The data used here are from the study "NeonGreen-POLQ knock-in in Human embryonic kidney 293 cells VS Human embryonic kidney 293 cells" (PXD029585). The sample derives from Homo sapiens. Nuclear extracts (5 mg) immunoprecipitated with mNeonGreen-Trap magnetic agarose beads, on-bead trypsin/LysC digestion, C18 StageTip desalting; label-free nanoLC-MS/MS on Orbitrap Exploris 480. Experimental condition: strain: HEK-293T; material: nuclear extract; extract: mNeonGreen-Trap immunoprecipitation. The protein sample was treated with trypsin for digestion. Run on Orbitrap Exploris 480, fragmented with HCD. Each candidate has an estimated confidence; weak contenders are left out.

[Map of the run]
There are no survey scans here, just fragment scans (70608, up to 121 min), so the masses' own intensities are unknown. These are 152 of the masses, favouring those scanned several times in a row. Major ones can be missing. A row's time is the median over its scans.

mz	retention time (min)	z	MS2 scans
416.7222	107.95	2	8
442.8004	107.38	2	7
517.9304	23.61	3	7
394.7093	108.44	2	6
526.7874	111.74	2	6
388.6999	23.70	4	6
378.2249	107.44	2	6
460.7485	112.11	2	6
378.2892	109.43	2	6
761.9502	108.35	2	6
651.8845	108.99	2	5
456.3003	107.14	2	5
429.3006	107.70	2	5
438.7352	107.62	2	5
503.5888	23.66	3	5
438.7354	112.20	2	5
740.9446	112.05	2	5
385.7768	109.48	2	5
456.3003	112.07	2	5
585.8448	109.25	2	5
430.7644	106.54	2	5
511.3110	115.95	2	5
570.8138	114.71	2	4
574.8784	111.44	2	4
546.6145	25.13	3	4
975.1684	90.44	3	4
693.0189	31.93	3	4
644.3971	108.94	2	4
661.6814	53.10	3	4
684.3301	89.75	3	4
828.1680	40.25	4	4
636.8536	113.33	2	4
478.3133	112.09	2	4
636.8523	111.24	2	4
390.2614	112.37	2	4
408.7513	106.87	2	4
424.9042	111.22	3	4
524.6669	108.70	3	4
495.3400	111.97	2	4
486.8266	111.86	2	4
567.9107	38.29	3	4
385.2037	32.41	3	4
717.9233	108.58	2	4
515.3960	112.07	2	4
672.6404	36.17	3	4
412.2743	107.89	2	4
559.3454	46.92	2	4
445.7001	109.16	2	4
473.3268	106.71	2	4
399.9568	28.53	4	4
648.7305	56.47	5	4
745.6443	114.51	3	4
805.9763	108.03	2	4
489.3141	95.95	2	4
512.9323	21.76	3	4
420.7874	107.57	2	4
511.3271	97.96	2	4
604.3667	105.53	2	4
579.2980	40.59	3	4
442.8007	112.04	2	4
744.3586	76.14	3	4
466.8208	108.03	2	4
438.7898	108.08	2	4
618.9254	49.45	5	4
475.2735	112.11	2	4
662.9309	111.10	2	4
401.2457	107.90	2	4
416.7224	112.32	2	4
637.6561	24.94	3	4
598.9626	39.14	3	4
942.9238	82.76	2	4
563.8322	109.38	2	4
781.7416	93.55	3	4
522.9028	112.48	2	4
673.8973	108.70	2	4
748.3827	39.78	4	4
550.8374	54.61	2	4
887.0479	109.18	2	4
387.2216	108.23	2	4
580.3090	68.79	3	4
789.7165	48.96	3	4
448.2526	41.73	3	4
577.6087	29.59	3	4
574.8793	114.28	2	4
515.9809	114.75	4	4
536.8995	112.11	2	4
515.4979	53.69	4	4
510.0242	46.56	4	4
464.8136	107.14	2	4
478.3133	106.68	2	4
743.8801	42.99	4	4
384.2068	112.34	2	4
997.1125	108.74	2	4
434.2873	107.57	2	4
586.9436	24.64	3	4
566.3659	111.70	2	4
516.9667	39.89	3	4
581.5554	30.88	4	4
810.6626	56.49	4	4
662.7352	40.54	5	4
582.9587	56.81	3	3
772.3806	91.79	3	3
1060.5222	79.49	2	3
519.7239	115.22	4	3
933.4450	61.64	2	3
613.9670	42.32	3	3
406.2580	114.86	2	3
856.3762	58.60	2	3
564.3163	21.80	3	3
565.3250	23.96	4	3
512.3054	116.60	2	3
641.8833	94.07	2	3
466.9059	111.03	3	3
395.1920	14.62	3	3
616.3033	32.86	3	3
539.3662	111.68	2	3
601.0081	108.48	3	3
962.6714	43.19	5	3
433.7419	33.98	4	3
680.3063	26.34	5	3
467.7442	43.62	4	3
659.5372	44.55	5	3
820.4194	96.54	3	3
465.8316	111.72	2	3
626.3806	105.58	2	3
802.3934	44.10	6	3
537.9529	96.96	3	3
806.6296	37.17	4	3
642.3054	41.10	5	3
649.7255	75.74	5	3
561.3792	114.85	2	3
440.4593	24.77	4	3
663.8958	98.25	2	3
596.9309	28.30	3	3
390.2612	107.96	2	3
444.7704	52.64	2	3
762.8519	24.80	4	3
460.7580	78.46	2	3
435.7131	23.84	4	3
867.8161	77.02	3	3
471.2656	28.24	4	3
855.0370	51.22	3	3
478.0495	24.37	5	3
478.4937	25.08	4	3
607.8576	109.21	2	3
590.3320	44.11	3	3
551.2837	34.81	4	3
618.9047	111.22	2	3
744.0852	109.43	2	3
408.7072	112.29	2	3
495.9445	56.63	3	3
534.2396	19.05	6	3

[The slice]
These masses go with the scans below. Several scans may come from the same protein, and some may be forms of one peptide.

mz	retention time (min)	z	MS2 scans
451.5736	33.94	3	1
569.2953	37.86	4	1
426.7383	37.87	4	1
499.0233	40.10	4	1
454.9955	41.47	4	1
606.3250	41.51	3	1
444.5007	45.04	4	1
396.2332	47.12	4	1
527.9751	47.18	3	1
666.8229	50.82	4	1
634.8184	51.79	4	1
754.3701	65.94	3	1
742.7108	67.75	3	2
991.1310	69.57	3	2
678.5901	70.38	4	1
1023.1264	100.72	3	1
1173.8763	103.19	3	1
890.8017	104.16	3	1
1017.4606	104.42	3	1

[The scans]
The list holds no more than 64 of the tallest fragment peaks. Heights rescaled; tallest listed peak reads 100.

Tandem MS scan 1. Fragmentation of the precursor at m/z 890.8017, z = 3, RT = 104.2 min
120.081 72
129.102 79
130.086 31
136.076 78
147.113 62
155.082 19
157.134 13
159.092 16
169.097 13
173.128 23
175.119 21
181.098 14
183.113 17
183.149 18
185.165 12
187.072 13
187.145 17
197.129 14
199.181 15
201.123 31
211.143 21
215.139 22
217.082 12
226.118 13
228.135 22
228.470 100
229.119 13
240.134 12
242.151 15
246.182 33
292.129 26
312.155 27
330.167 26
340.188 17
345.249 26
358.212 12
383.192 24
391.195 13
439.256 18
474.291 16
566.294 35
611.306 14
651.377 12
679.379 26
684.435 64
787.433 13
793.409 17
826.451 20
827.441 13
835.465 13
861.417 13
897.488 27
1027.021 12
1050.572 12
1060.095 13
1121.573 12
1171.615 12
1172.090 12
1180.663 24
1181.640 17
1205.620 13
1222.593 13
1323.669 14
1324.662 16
Peaks accounted for: y1 (147.113); y2 (246.182); y3 (345.249); y3^2 (173.128); y4 (474.291); y6 (684.435); y7 (787.433); y23^2 (1121.573); b2 (217.082); b3 (330.167); b5 (566.294); b6 (679.379); b6^2 (340.188); b7 (826.451); b8 (897.488); y1-H2O (129.102); y1-NH3 (130.086); b3-H2O (312.155); int VGA (228.135); int GAI (242.151); int PLEV (439.256); imm. F (120.081)
Putative peptide: DTLVHLFAGGCGGTVGAILTCPLEVVK
Reliability: confident
From: Solute carrier family 25 member 36 (SLC25A36, Q96CQ1)

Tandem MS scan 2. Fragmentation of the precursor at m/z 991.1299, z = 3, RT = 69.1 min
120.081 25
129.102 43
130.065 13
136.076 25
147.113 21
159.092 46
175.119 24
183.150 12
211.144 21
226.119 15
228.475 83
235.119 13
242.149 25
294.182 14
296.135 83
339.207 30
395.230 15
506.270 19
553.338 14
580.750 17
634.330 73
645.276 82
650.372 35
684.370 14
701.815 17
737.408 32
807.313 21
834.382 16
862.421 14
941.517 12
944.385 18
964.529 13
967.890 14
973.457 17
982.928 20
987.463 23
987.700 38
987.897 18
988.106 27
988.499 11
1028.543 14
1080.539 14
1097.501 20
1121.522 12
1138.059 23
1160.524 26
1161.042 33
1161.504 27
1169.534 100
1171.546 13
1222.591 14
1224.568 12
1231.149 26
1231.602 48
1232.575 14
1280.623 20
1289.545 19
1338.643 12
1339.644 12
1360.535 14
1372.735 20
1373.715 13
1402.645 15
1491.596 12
Peaks accounted for: y1 (147.113); y9 (807.313); y10 (944.385); y14 (1360.535); y15 (1491.596); y23^2 (1169.534); y26^2 (1338.643); b3 (296.135); b5 (506.270); b6 (634.330); b9 (941.517); b10 (1028.543); b13^2 (684.370); y1-H2O (129.102); y23-H2O^2 (1160.524); y24-H2O^2 (1224.568); int PPLS (395.230)
Putative peptide: TGHPLQPPLSPLELMEASEHGGCS(-h2o)TP(ox)GCK
Reliability: tentative
From: Lethal(3)malignant brain tumor-like protein 3 (L3MBTL3, Q96JM7), if the peptide is right

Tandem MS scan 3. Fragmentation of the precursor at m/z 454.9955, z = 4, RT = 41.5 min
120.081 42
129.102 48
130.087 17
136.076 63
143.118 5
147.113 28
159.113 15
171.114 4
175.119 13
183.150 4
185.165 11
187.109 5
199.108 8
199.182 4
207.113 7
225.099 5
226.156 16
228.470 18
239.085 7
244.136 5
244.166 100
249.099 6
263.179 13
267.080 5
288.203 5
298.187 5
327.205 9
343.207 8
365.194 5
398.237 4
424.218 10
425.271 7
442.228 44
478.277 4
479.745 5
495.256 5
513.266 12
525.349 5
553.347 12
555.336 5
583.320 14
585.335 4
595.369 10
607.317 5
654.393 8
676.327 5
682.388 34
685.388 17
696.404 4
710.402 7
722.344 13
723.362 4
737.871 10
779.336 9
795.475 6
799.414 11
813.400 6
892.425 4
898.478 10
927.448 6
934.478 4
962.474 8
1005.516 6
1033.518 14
Peaks accounted for: y1 (147.113); y2 (244.166); y6 (685.388); y13^2 (737.871); b2 (187.109); b3 (343.207); b5 (553.347); b6 (682.388); b7 (795.475); b7^2 (398.237); b8 (898.478); y1-H2O (129.102); y1-NH3 (130.087); y2-H2O (226.156); a2 (159.113); a5 (525.349); a6 (654.393); int PT-CO (171.114); int PT (199.108); int CY-CO (239.085); int CY (267.080); int PTK (327.205); int PTKD (442.228); imm. Y (136.076)
Putative peptide: VSRPLELCYAPTKDPK
Reliability: confident
From: E3 ubiquitin-protein ligase RING1 (RING1, Q06587)

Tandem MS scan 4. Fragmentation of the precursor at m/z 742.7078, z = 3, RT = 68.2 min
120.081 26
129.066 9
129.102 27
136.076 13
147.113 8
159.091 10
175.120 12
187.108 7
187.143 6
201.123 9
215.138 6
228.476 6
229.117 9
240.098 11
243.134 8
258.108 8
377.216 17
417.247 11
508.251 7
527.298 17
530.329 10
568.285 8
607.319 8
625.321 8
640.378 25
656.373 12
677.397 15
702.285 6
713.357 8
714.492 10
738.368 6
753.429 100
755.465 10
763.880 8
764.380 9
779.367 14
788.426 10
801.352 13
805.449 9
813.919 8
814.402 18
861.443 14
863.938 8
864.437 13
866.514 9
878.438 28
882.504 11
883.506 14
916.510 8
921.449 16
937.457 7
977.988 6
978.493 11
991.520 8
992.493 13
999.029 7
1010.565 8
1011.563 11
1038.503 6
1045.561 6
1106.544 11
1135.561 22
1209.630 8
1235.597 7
Peaks accounted for: y1 (147.113); y6 (738.368); y8 (937.457); y9 (1038.503); y10 (1135.561); y10^2 (568.285); b8 (861.443); b9 (992.493); y1-H2O (129.102); imm. F (120.081); imm. W (159.091)
Putative peptide: KATATTTWMVPTAQEVFSEK
Reliability: fairly confident
From: a variant or close relative of Lethal(3)malignant brain tumor-like protein 3 (L3MBTL3, Q96JM7)

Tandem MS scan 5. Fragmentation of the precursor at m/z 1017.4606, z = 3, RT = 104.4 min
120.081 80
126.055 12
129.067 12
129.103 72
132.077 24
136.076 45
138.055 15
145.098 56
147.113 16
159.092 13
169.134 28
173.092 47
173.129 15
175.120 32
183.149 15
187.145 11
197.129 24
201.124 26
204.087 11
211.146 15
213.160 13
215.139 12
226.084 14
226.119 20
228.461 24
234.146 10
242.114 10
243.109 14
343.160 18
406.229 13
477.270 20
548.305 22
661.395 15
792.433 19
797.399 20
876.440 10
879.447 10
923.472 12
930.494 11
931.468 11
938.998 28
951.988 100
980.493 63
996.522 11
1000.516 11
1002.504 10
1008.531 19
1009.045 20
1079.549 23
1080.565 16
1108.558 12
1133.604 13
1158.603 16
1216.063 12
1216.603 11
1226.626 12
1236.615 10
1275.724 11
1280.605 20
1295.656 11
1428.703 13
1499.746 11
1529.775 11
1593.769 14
Peaks accounted for: y1 (147.113); y2 (234.146); y4 (406.229); y5 (477.270); y6 (548.305); y7 (661.395); y8 (792.433); y9 (923.472); y10 (980.493); y11 (1079.549); y12 (1226.626); y14 (1428.703); y15 (1499.746); b2 (173.092); y1-H2O (129.103); y3-H2O^2 (159.092); b3-H2O (242.114); b4-H2O (343.160); a2 (145.098); imm. F (120.081)
Putative peptide: TASTMENDEESVKEASDFVGMMLAAATSK
Reliability: confident
From: Solute carrier family 25 member 36 (SLC25A36, Q96CQ1)

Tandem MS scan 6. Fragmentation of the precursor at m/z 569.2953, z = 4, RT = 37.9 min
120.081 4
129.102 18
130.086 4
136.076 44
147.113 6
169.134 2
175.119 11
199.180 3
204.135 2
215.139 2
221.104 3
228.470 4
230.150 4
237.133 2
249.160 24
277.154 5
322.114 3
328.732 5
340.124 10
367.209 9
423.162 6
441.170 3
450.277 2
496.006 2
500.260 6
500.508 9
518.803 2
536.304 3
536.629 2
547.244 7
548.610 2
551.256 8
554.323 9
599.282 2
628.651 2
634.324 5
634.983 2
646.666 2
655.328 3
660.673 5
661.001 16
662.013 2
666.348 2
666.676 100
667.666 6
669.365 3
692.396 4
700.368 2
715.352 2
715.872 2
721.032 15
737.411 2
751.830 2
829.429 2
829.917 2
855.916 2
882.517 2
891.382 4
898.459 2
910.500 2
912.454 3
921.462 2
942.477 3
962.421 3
Peaks accounted for: y1 (175.119); y5^2 (328.732); y7^2 (450.277); y8^2 (518.803); y9^2 (554.323); y11^2 (700.368); y15^3 (634.324); y16^3 (666.676); y16^4 (500.260); y17^3 (721.032); b2 (277.154); y7-NH3 (882.517); y14-H2O^2 (898.459); y15-NH3^2 (942.477); a2 (249.160); int PSREE (599.282); imm. Y (136.076); y16^4 M+1 (500.508)
Putative peptide: IYPSREEYEAHQDRVLIR
Reliability: confident
From: E3 ubiquitin-protein ligase RING1 (RING1, Q06587)

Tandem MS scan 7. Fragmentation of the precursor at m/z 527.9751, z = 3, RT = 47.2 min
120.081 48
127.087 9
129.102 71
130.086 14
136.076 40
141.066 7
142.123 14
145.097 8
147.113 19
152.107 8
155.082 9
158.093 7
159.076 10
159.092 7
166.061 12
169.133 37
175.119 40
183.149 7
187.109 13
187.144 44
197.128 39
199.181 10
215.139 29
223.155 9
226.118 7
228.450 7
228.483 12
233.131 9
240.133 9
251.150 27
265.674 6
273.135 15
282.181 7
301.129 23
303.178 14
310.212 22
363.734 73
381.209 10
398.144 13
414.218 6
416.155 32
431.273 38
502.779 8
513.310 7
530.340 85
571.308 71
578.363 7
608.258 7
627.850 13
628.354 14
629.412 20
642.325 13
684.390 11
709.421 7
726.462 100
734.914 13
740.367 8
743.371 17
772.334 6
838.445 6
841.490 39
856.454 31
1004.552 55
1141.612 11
Peaks accounted for: y1 (175.119); y2 (303.178); y3 (431.273); y4 (530.340); y4^2 (265.674); y5 (629.412); y6 (726.462); y6^2 (363.734); y7 (841.490); y8 (1004.552); y8^2 (502.779); y9 (1141.612); y9^2 (571.308); y10^2 (627.850); y11^2 (684.390); y12^2 (734.914); b2 (215.139); b5 (578.363); b7 (856.454); y1-NH3 (158.093); y4-NH3 (513.310); b2-H2O (197.128); b3-H2O (310.212); b7-H2O (838.445); a2 (187.144); int LH-CO (223.155); int LH (251.150); int HY-CO (273.135); int HY (301.129); int HYD (416.155); imm. Y (136.076); y10^2 M+1 (628.354)
Putative peptide: LTLLHYDPVVKQR
Reliability: confident
From: Large ribosomal subunit protein bL33m (MRPL33, O75394)

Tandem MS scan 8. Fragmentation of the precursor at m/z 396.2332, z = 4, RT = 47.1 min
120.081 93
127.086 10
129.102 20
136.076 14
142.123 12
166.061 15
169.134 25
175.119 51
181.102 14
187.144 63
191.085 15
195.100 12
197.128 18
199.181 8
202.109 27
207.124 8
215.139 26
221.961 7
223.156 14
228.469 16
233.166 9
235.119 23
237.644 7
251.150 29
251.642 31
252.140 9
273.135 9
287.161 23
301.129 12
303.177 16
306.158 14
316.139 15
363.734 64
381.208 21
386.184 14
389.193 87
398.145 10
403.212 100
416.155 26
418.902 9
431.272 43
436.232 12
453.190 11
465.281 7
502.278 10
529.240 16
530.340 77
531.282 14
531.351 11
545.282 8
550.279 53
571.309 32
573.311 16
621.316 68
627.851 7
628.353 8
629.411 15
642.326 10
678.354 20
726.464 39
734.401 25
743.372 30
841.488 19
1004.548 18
The same neutral mass as scan 7, in a different charge state and at about the same time. The peaks in common include scan 7's y4, y5, y6, y6^2, y7, y8, y9^2 and y10^2.
Peaks accounted for: y1 (175.119); y2 (303.177); y3 (431.272); y4 (530.340); y5 (629.411); y6 (726.464); y6^2 (363.734); y7 (841.488); y8 (1004.548); y9^2 (571.309); y9^3 (381.208); y10^2 (627.851); y10^3 (418.902); b2 (215.139); b2-H2O (197.128); a2 (187.144); int HYD (416.155); int TLLH (465.281); int LHYD (529.240); imm. Y (136.076); y10^2 M+1 (628.353)
Putative peptide: LTLLHYDPVVKQR
Reliability: confident
From: Large ribosomal subunit protein bL33m (MRPL33, O75394)

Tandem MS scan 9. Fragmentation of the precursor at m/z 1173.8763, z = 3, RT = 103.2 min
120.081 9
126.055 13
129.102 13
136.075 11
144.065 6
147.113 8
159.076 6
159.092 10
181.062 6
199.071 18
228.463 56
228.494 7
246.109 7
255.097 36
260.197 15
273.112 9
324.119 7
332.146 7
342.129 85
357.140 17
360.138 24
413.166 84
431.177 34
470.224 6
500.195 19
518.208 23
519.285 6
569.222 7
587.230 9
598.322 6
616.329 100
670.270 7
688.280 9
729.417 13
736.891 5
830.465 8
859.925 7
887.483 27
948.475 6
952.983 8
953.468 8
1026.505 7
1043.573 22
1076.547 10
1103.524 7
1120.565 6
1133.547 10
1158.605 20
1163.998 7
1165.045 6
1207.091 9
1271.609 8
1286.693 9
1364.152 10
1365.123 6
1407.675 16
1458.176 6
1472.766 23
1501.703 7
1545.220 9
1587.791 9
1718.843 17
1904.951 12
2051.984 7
Peaks accounted for: y1 (147.113); y2 (260.197); y5 (519.285); y6 (616.329); y7 (729.417); y8 (830.465); y9 (887.483); y11 (1043.573); y12 (1158.605); y13 (1286.693); y14 (1472.766); y14^2 (736.891); y15 (1587.791); y16 (1718.843); y16^2 (859.925); y18 (1904.951); y18^2 (952.983); y19 (2051.984); y19^2 (1026.505); y21^2 (1133.547); y22^2 (1207.091); y23^2 (1271.609); y25^2 (1364.152); y26^2 (1407.675); y27^2 (1458.176); y28^2 (1501.703); y29^2 (1545.220); b1 (144.065); b2 (273.112); b3 (360.138); b4 (431.177); b5 (518.208); y1-H2O (129.102); y6-H2O (598.322); b2-H2O (255.097); b3-H2O (342.129); b4-H2O (413.166); b5-H2O (500.195); b6-H2O (587.230); b7-H2O (688.280); a3 (332.146); int SA (159.076); int SAS (246.109); int PGSD (357.140); int PGSDL (470.224); imm. F (120.081); imm. W (159.092)
Putative peptide: (ac)-TESASSTSGQEFDVFSVMDWKDGVGTLPGSDLK
Reliability: confident
From: Lethal(3)malignant brain tumor-like protein 3 (L3MBTL3, Q96JM7)

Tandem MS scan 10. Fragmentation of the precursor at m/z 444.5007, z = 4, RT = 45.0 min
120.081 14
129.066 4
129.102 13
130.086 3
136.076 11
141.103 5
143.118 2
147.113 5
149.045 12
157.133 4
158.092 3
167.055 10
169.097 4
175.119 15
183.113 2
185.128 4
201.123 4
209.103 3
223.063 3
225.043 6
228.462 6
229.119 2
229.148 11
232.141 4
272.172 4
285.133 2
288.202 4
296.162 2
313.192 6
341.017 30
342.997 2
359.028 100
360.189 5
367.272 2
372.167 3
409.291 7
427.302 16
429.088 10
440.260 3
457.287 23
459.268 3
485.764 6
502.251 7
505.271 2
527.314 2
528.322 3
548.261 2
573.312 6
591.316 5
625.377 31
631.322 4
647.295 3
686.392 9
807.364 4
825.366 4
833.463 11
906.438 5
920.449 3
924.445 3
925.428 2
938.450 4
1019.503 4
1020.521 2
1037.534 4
Peaks accounted for: y1 (175.119); y4 (457.287); y4^2 (229.148); y5 (528.322); y6 (625.377); y6^2 (313.192); b2 (229.119); b8 (938.450); b9 (1037.534); y1-NH3 (158.092); y4-NH3 (440.260); b8-H2O (920.449); a2 (201.123)
Putative peptide: LDQTHLETVIPAPGKR
Reliability: fairly confident
From: DNA/RNA-binding protein KIN17 (KIN, O60870)

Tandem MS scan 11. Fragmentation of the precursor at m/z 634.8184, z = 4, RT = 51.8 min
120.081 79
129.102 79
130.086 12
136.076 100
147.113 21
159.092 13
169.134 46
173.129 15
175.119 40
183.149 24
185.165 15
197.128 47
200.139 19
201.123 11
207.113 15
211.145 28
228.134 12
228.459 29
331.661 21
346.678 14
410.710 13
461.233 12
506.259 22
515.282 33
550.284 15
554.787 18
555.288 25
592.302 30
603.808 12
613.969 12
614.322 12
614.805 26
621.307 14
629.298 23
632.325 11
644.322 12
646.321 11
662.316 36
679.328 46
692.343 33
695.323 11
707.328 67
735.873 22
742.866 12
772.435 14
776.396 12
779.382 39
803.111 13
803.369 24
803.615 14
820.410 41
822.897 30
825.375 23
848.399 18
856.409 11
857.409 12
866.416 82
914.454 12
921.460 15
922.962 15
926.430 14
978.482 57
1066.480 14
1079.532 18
Peaks accounted for: y1 (175.119); y9^2 (550.284); y10^2 (614.805); y11^2 (679.328); y12^2 (735.873); y13^2 (779.382); y14^2 (822.897); y15^2 (866.416); y16^2 (922.962); b5 (621.307); b6 (692.343); b6^2 (346.678); b17^3 (632.325); y15-H2O^2 (857.409); y16-NH3^2 (914.454); b12-NH3^2 (646.321)
Putative peptide: LHNQQALSSSIEEGLRMQAMHR
Reliability: confident
From: E3 ubiquitin-protein ligase RING1 (RING1, Q06587)
Probably co-isolated: KGTDIM(ox)YTGTLDCWRK (3+, m/z 635.31): y1 (147.113); b5 (515.282); y4 (592.302); b6 (662.316); y5 (707.328); y6 (820.410); b7 (825.375); y7 (921.460); b8 (926.430); y8 (978.482); y9 (1079.532)

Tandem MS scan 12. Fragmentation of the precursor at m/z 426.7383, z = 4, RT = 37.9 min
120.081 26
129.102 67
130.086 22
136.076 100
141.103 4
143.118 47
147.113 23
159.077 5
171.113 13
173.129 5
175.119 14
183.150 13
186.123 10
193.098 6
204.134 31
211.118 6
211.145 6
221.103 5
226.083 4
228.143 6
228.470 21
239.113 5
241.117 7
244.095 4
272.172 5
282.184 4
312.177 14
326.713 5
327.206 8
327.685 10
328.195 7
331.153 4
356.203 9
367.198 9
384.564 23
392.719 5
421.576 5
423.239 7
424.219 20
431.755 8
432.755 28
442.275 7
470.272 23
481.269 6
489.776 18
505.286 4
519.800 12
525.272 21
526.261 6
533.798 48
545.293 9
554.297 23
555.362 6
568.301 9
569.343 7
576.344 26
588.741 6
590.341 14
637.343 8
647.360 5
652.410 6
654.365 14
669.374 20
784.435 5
Peaks accounted for: y1 (147.113); y2 (204.134); y3 (367.198); y4 (424.219); y5 (525.272); y10^2 (568.301); b2 (228.143); b4 (470.272); b5 (569.343); b7^2 (431.755); b8^2 (505.286); b9^2 (533.798); b9^3 (356.203); b10^2 (590.341); b12^2 (669.374); y1-H2O (129.102); y1-NH3 (130.086); y2-H2O (186.123); b2-NH3 (211.118); b7-NH3^2 (423.239); a4 (442.275); int GI-CO (143.118); int TG (159.077); int GI (171.113); imm. F (120.081); imm. Y (136.076)
Putative peptide: ARLEVHRFGITGYGK
Reliability: confident
From: 40S small subunit processome assembly factor 1 (FSAF1, Q8NDD1)

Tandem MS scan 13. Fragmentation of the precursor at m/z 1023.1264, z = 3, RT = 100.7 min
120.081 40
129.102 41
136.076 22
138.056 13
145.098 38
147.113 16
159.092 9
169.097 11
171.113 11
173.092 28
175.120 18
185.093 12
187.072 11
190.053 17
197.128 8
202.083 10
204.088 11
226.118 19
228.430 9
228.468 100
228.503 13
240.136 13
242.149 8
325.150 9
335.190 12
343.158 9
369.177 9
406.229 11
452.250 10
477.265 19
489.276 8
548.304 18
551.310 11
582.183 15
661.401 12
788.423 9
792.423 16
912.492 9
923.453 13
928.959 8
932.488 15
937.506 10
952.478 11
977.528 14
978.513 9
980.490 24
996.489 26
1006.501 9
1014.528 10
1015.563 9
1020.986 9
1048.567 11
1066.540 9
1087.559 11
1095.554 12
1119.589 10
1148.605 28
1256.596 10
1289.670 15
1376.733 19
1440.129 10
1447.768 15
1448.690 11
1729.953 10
Peaks accounted for: y1 (147.113); y3 (335.190); y4 (406.229); y5 (477.265); y6 (548.304); y8 (792.423); y10 (996.489); y11 (1095.554); b2 (173.092); y1-H2O (129.102); y3-H2O^2 (159.092); y10-CH4SO (932.488); b4-H2O (343.158); a2 (145.098); imm. F (120.081)
Putative peptide: TASTMENDEESVKEASDFVGM(ox)MLAAATSK selected as M+1
Reliability: leaning
Also possible: TASTM(ox)ENDEESVKEASDFVGMMLAAATSK selected as M+1, doubtful
Too few site-determining ions to place the modification firmly.
From: Solute carrier family 25 member 36 (SLC25A36, Q96CQ1)

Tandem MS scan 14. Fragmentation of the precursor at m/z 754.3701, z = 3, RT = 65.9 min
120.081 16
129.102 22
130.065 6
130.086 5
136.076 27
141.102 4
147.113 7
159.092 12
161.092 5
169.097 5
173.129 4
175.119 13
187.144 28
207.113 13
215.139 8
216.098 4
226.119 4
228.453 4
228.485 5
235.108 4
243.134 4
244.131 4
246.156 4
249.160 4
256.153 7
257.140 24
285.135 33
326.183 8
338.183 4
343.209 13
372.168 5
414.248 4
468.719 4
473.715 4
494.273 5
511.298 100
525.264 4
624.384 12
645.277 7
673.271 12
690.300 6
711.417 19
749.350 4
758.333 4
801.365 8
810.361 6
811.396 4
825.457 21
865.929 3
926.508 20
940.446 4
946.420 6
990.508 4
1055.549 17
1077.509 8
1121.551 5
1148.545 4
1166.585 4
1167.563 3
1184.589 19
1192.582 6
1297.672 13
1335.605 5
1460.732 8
Peaks accounted for: y1 (175.119); y2 (246.156); y3 (343.209); y4 (414.248); y5 (511.298); y5^2 (256.153); y6 (624.384); y7 (711.417); y8 (825.457); y9 (926.508); y10 (1055.549); y11 (1184.589); y12 (1297.672); y13 (1460.732); b2 (285.135); b3 (372.168); b5 (673.271); b6 (801.365); b8 (1077.509); b10 (1335.605); y3-NH3 (326.183); y5-NH3 (494.273); y11-H2O (1166.585); y11-NH3 (1167.563); b7-H2O (946.420); b7-H2O^2 (473.715); b13-H2O^2 (810.361); a2 (257.140); a5 (645.277); int PA-CO (141.102); int PA (169.097); int FS-CO (207.113); int LE-CO (215.139); int TN (216.098); int FS (235.108); int LE (243.134); int DK (244.131); imm. F (120.081); imm. Y (136.076); imm. W (159.092)
Putative peptide: HFSWDKYLEETNSLPAPAR
Reliability: confident
From: Lethal(3)malignant brain tumor-like protein 3 (L3MBTL3, Q96JM7)

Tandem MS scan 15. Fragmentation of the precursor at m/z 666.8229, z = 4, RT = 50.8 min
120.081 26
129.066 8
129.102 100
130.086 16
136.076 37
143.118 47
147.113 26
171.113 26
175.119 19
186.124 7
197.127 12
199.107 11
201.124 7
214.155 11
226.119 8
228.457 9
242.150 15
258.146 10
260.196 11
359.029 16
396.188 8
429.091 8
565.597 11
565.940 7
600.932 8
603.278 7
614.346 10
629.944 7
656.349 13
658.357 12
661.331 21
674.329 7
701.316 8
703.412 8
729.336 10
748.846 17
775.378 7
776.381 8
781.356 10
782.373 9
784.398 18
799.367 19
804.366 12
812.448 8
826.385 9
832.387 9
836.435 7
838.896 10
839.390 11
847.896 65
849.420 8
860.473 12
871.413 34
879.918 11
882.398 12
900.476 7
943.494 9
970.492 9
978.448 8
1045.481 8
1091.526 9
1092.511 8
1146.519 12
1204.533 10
Peaks accounted for: y1 (147.113); y12^2 (748.846); y13^2 (799.367); y14^2 (847.896); y14^3 (565.597); b2 (171.113); b8 (871.413); b9 (970.492); y1-H2O (129.102); y1-NH3 (130.086); y2-H2O (258.146); y14-H2O^2 (838.896); y14-NH3^2 (839.390); a2 (143.118); imm. F (120.081)
Putative peptide: GLEGKEQEVPTFTELSRENDEEK
Reliability: fairly confident
From: DNA/RNA-binding protein KIN17 (KIN, O60870)

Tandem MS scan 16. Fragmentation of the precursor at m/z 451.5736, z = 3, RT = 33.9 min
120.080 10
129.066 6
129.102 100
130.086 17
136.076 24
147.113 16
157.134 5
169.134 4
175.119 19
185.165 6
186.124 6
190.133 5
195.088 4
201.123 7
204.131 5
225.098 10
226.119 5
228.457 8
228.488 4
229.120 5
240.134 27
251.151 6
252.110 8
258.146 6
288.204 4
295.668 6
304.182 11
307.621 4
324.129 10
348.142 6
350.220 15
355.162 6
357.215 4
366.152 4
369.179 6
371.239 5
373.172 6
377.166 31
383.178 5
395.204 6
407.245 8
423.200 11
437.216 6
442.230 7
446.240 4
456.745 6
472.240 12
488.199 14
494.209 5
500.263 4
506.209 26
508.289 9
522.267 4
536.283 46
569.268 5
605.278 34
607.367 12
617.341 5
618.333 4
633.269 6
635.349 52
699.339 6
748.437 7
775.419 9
Peaks accounted for: y3 (377.166); y4 (506.209); y5 (605.278); b3 (350.220); b4 (407.245); b5 (536.283); b6 (635.349); b7 (748.437); y4-H2O (488.199); b6-H2O (617.341); a2 (185.165); a5 (508.289); int HGE (324.129); int EKD-H2O (355.162); int VEK (357.215); int EKD (373.172); int HGEV (423.200); int LHGE (437.216); int VEKD (472.240)
Putative peptide: VLHGEVIVEKDD
Reliability: confident
From: Very-long-chain (3R)-3-hydroxyacyl-CoA dehydratase 1 (HACD1, B0YJ81)

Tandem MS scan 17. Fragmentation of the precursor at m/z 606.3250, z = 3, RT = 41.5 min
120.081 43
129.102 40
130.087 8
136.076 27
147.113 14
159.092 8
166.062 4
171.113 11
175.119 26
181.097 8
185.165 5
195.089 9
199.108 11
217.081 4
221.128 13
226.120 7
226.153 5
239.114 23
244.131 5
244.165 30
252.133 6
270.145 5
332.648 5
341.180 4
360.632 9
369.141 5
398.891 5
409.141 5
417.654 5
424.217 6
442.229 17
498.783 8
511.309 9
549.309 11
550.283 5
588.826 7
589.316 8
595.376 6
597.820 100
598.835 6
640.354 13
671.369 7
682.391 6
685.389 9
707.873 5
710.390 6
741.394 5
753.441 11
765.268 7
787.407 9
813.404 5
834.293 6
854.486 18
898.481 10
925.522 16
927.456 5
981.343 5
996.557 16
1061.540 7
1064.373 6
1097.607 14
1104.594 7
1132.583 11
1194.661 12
The same neutral mass as scan 3, at another charge and at about the same time. The peaks in common include that scan's b6, b8, y1, y2 and y6.
Peaks accounted for: y1 (147.113); y2 (244.165); y6 (685.389); b6 (682.391); b8 (898.481); b9 (1061.540); b10 (1132.583); b14^2 (787.407); y1-H2O (129.102); y1-NH3 (130.087); y3-H2O (341.180); a10 (1104.594); imm. Y (136.076)
Putative peptide: VSRPLELCYAPTKDPK
Reliability: fairly confident
From: E3 ubiquitin-protein ligase RING1 (RING1, Q06587)

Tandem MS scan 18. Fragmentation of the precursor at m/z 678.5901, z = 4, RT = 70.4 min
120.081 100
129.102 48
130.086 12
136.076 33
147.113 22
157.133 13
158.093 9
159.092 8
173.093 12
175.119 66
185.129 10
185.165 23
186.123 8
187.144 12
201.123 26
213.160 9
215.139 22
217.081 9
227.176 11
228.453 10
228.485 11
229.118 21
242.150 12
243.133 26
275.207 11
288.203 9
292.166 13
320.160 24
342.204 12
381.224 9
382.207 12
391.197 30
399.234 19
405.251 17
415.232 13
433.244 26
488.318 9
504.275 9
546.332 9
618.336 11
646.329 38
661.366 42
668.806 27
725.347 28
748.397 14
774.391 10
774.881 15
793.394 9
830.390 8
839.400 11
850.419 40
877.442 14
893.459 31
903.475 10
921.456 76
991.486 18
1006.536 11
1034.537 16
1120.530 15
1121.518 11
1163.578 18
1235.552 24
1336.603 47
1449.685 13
Peaks accounted for: y1 (147.113); y2 (275.207); y4 (488.318); y6 (748.397); y7 (877.442); y8 (991.486); y9 (1120.530); y10 (1235.552); y11 (1336.603); y11^2 (668.806); y12 (1449.685); y12^2 (725.347); y13^2 (774.881); y14^2 (839.400); b5 (646.329); b6 (793.394); b7 (850.419); b8 (921.456); b9 (1034.537); b10 (1163.578); y1-H2O (129.102); y1-NH3 (130.086); y14-H2O^2 (830.390); a5 (618.336); a8 (893.459); int AL-CO (157.133); int AL (185.129); int VI-CO (185.165); int IT-CO (187.144); int EV-CO (201.123); int VI (213.160); int IT (215.139); int TD (217.081); int EV (229.118); int GAL (242.150); int LE (243.133); int LEV (342.204); imm. F (120.081)
Putative peptide: FRVNEFGALEVITDENEMENVKK
Reliability: confident
From: Lethal(3)malignant brain tumor-like protein 3 (L3MBTL3, Q96JM7)

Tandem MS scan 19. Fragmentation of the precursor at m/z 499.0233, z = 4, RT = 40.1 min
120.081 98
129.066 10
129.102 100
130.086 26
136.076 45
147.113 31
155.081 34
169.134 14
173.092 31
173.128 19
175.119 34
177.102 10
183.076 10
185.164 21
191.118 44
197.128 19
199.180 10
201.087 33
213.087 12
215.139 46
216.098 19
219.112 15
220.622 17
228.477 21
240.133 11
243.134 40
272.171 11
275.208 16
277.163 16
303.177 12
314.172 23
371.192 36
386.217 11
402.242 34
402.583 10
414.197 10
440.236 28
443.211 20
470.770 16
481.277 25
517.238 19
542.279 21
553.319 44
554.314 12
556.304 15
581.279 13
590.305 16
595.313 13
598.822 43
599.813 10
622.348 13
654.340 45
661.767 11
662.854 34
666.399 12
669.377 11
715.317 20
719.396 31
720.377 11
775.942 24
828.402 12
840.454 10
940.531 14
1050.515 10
Peaks accounted for: y1 (147.113); y2 (275.208); y8^2 (542.279); y9^2 (598.822); y11^2 (719.396); y12^2 (775.942); y13^2 (840.454); b2 (243.134); b3 (314.172); b4 (443.211); b5 (556.304); b6 (669.377); b11^2 (662.854); y1-H2O (129.102); y1-NH3 (130.086); y9-NH3^2 (590.305); b11-NH3^2 (654.340); a2 (215.139); int QIE (371.192)
Putative peptide: LEAELLQIEERHQEKK
Reliability: confident
From: SWI/SNF-related matrix-associated actin-dependent regulator of chromatin subfamily E member 1 (SMARCE1, Q969G3)

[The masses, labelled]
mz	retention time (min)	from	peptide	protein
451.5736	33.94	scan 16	VLHGEVIVEKDD	HACD1
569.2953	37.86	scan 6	IYPSREEYEAHQDRVLIR	RING1
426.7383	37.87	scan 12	ARLEVHRFGITGYGK	FSAF1
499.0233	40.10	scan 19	LEAELLQIEERHQEKK	SMARCE1
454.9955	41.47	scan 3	VSRPLELCYAPTKDPK	RING1
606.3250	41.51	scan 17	VSRPLELCYAPTKDPK	RING1
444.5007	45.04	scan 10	LDQTHLETVIPAPGKR	KIN
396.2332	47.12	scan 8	LTLLHYDPVVKQR	MRPL33
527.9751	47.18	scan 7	LTLLHYDPVVKQR	MRPL33
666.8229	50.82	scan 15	GLEGKEQEVPTFTELSRENDEEK	KIN
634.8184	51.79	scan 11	LHNQQALSSSIEEGLRMQAMHR	RING1
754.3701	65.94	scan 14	HFSWDKYLEETNSLPAPAR	L3MBTL3
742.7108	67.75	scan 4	KATATTTWMVPTAQEVFSEK	a variant or close relative of L3MBTL3
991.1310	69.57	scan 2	TGHPLQPPLSPLELMEASEHGGCS(-h2o)TP(ox)GCK (only a guess)	L3MBTL3, if the peptide is right
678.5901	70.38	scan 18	FRVNEFGALEVITDENEMENVKK	L3MBTL3
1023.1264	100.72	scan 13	TASTMENDEESVKEASDFVGM(ox)MLAAATSK selected as M+1 (site uncertain)	SLC25A36
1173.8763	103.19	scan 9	(ac)-TESASSTSGQEFDVFSVMDWKDGVGTLPGSDLK	L3MBTL3
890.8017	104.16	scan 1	DTLVHLFAGGCGGTVGAILTCPLEVVK	SLC25A36
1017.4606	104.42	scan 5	TASTMENDEESVKEASDFVGMMLAAATSK	SLC25A36

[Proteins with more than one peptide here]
- Scans 1, 5 and 13: 2 peptides of Solute carrier family 25 member 36 (SLC25A36, Q96CQ1). These scans cover residues 5-31 and 209-237 of its 311 residues.
- Scans 3, 6, 11 and 17: 3 peptides of E3 ubiquitin-protein ligase RING1 (RING1, Q06587). These scans cover residues 110-127, 131-152 and 391-406 of its 406 residues.
- Scans 4, 9, 14 and 18: 4 peptides of Lethal(3)malignant brain tumor-like protein 3 (L3MBTL3, Q96JM7) or of its close relatives. Scan 2 may belong here too.
- Scans 10 and 15: 2 peptides of DNA/RNA-binding protein KIN17 (KIN, O60870). These scans cover residues 180-202 and 327-342 of its 393 residues.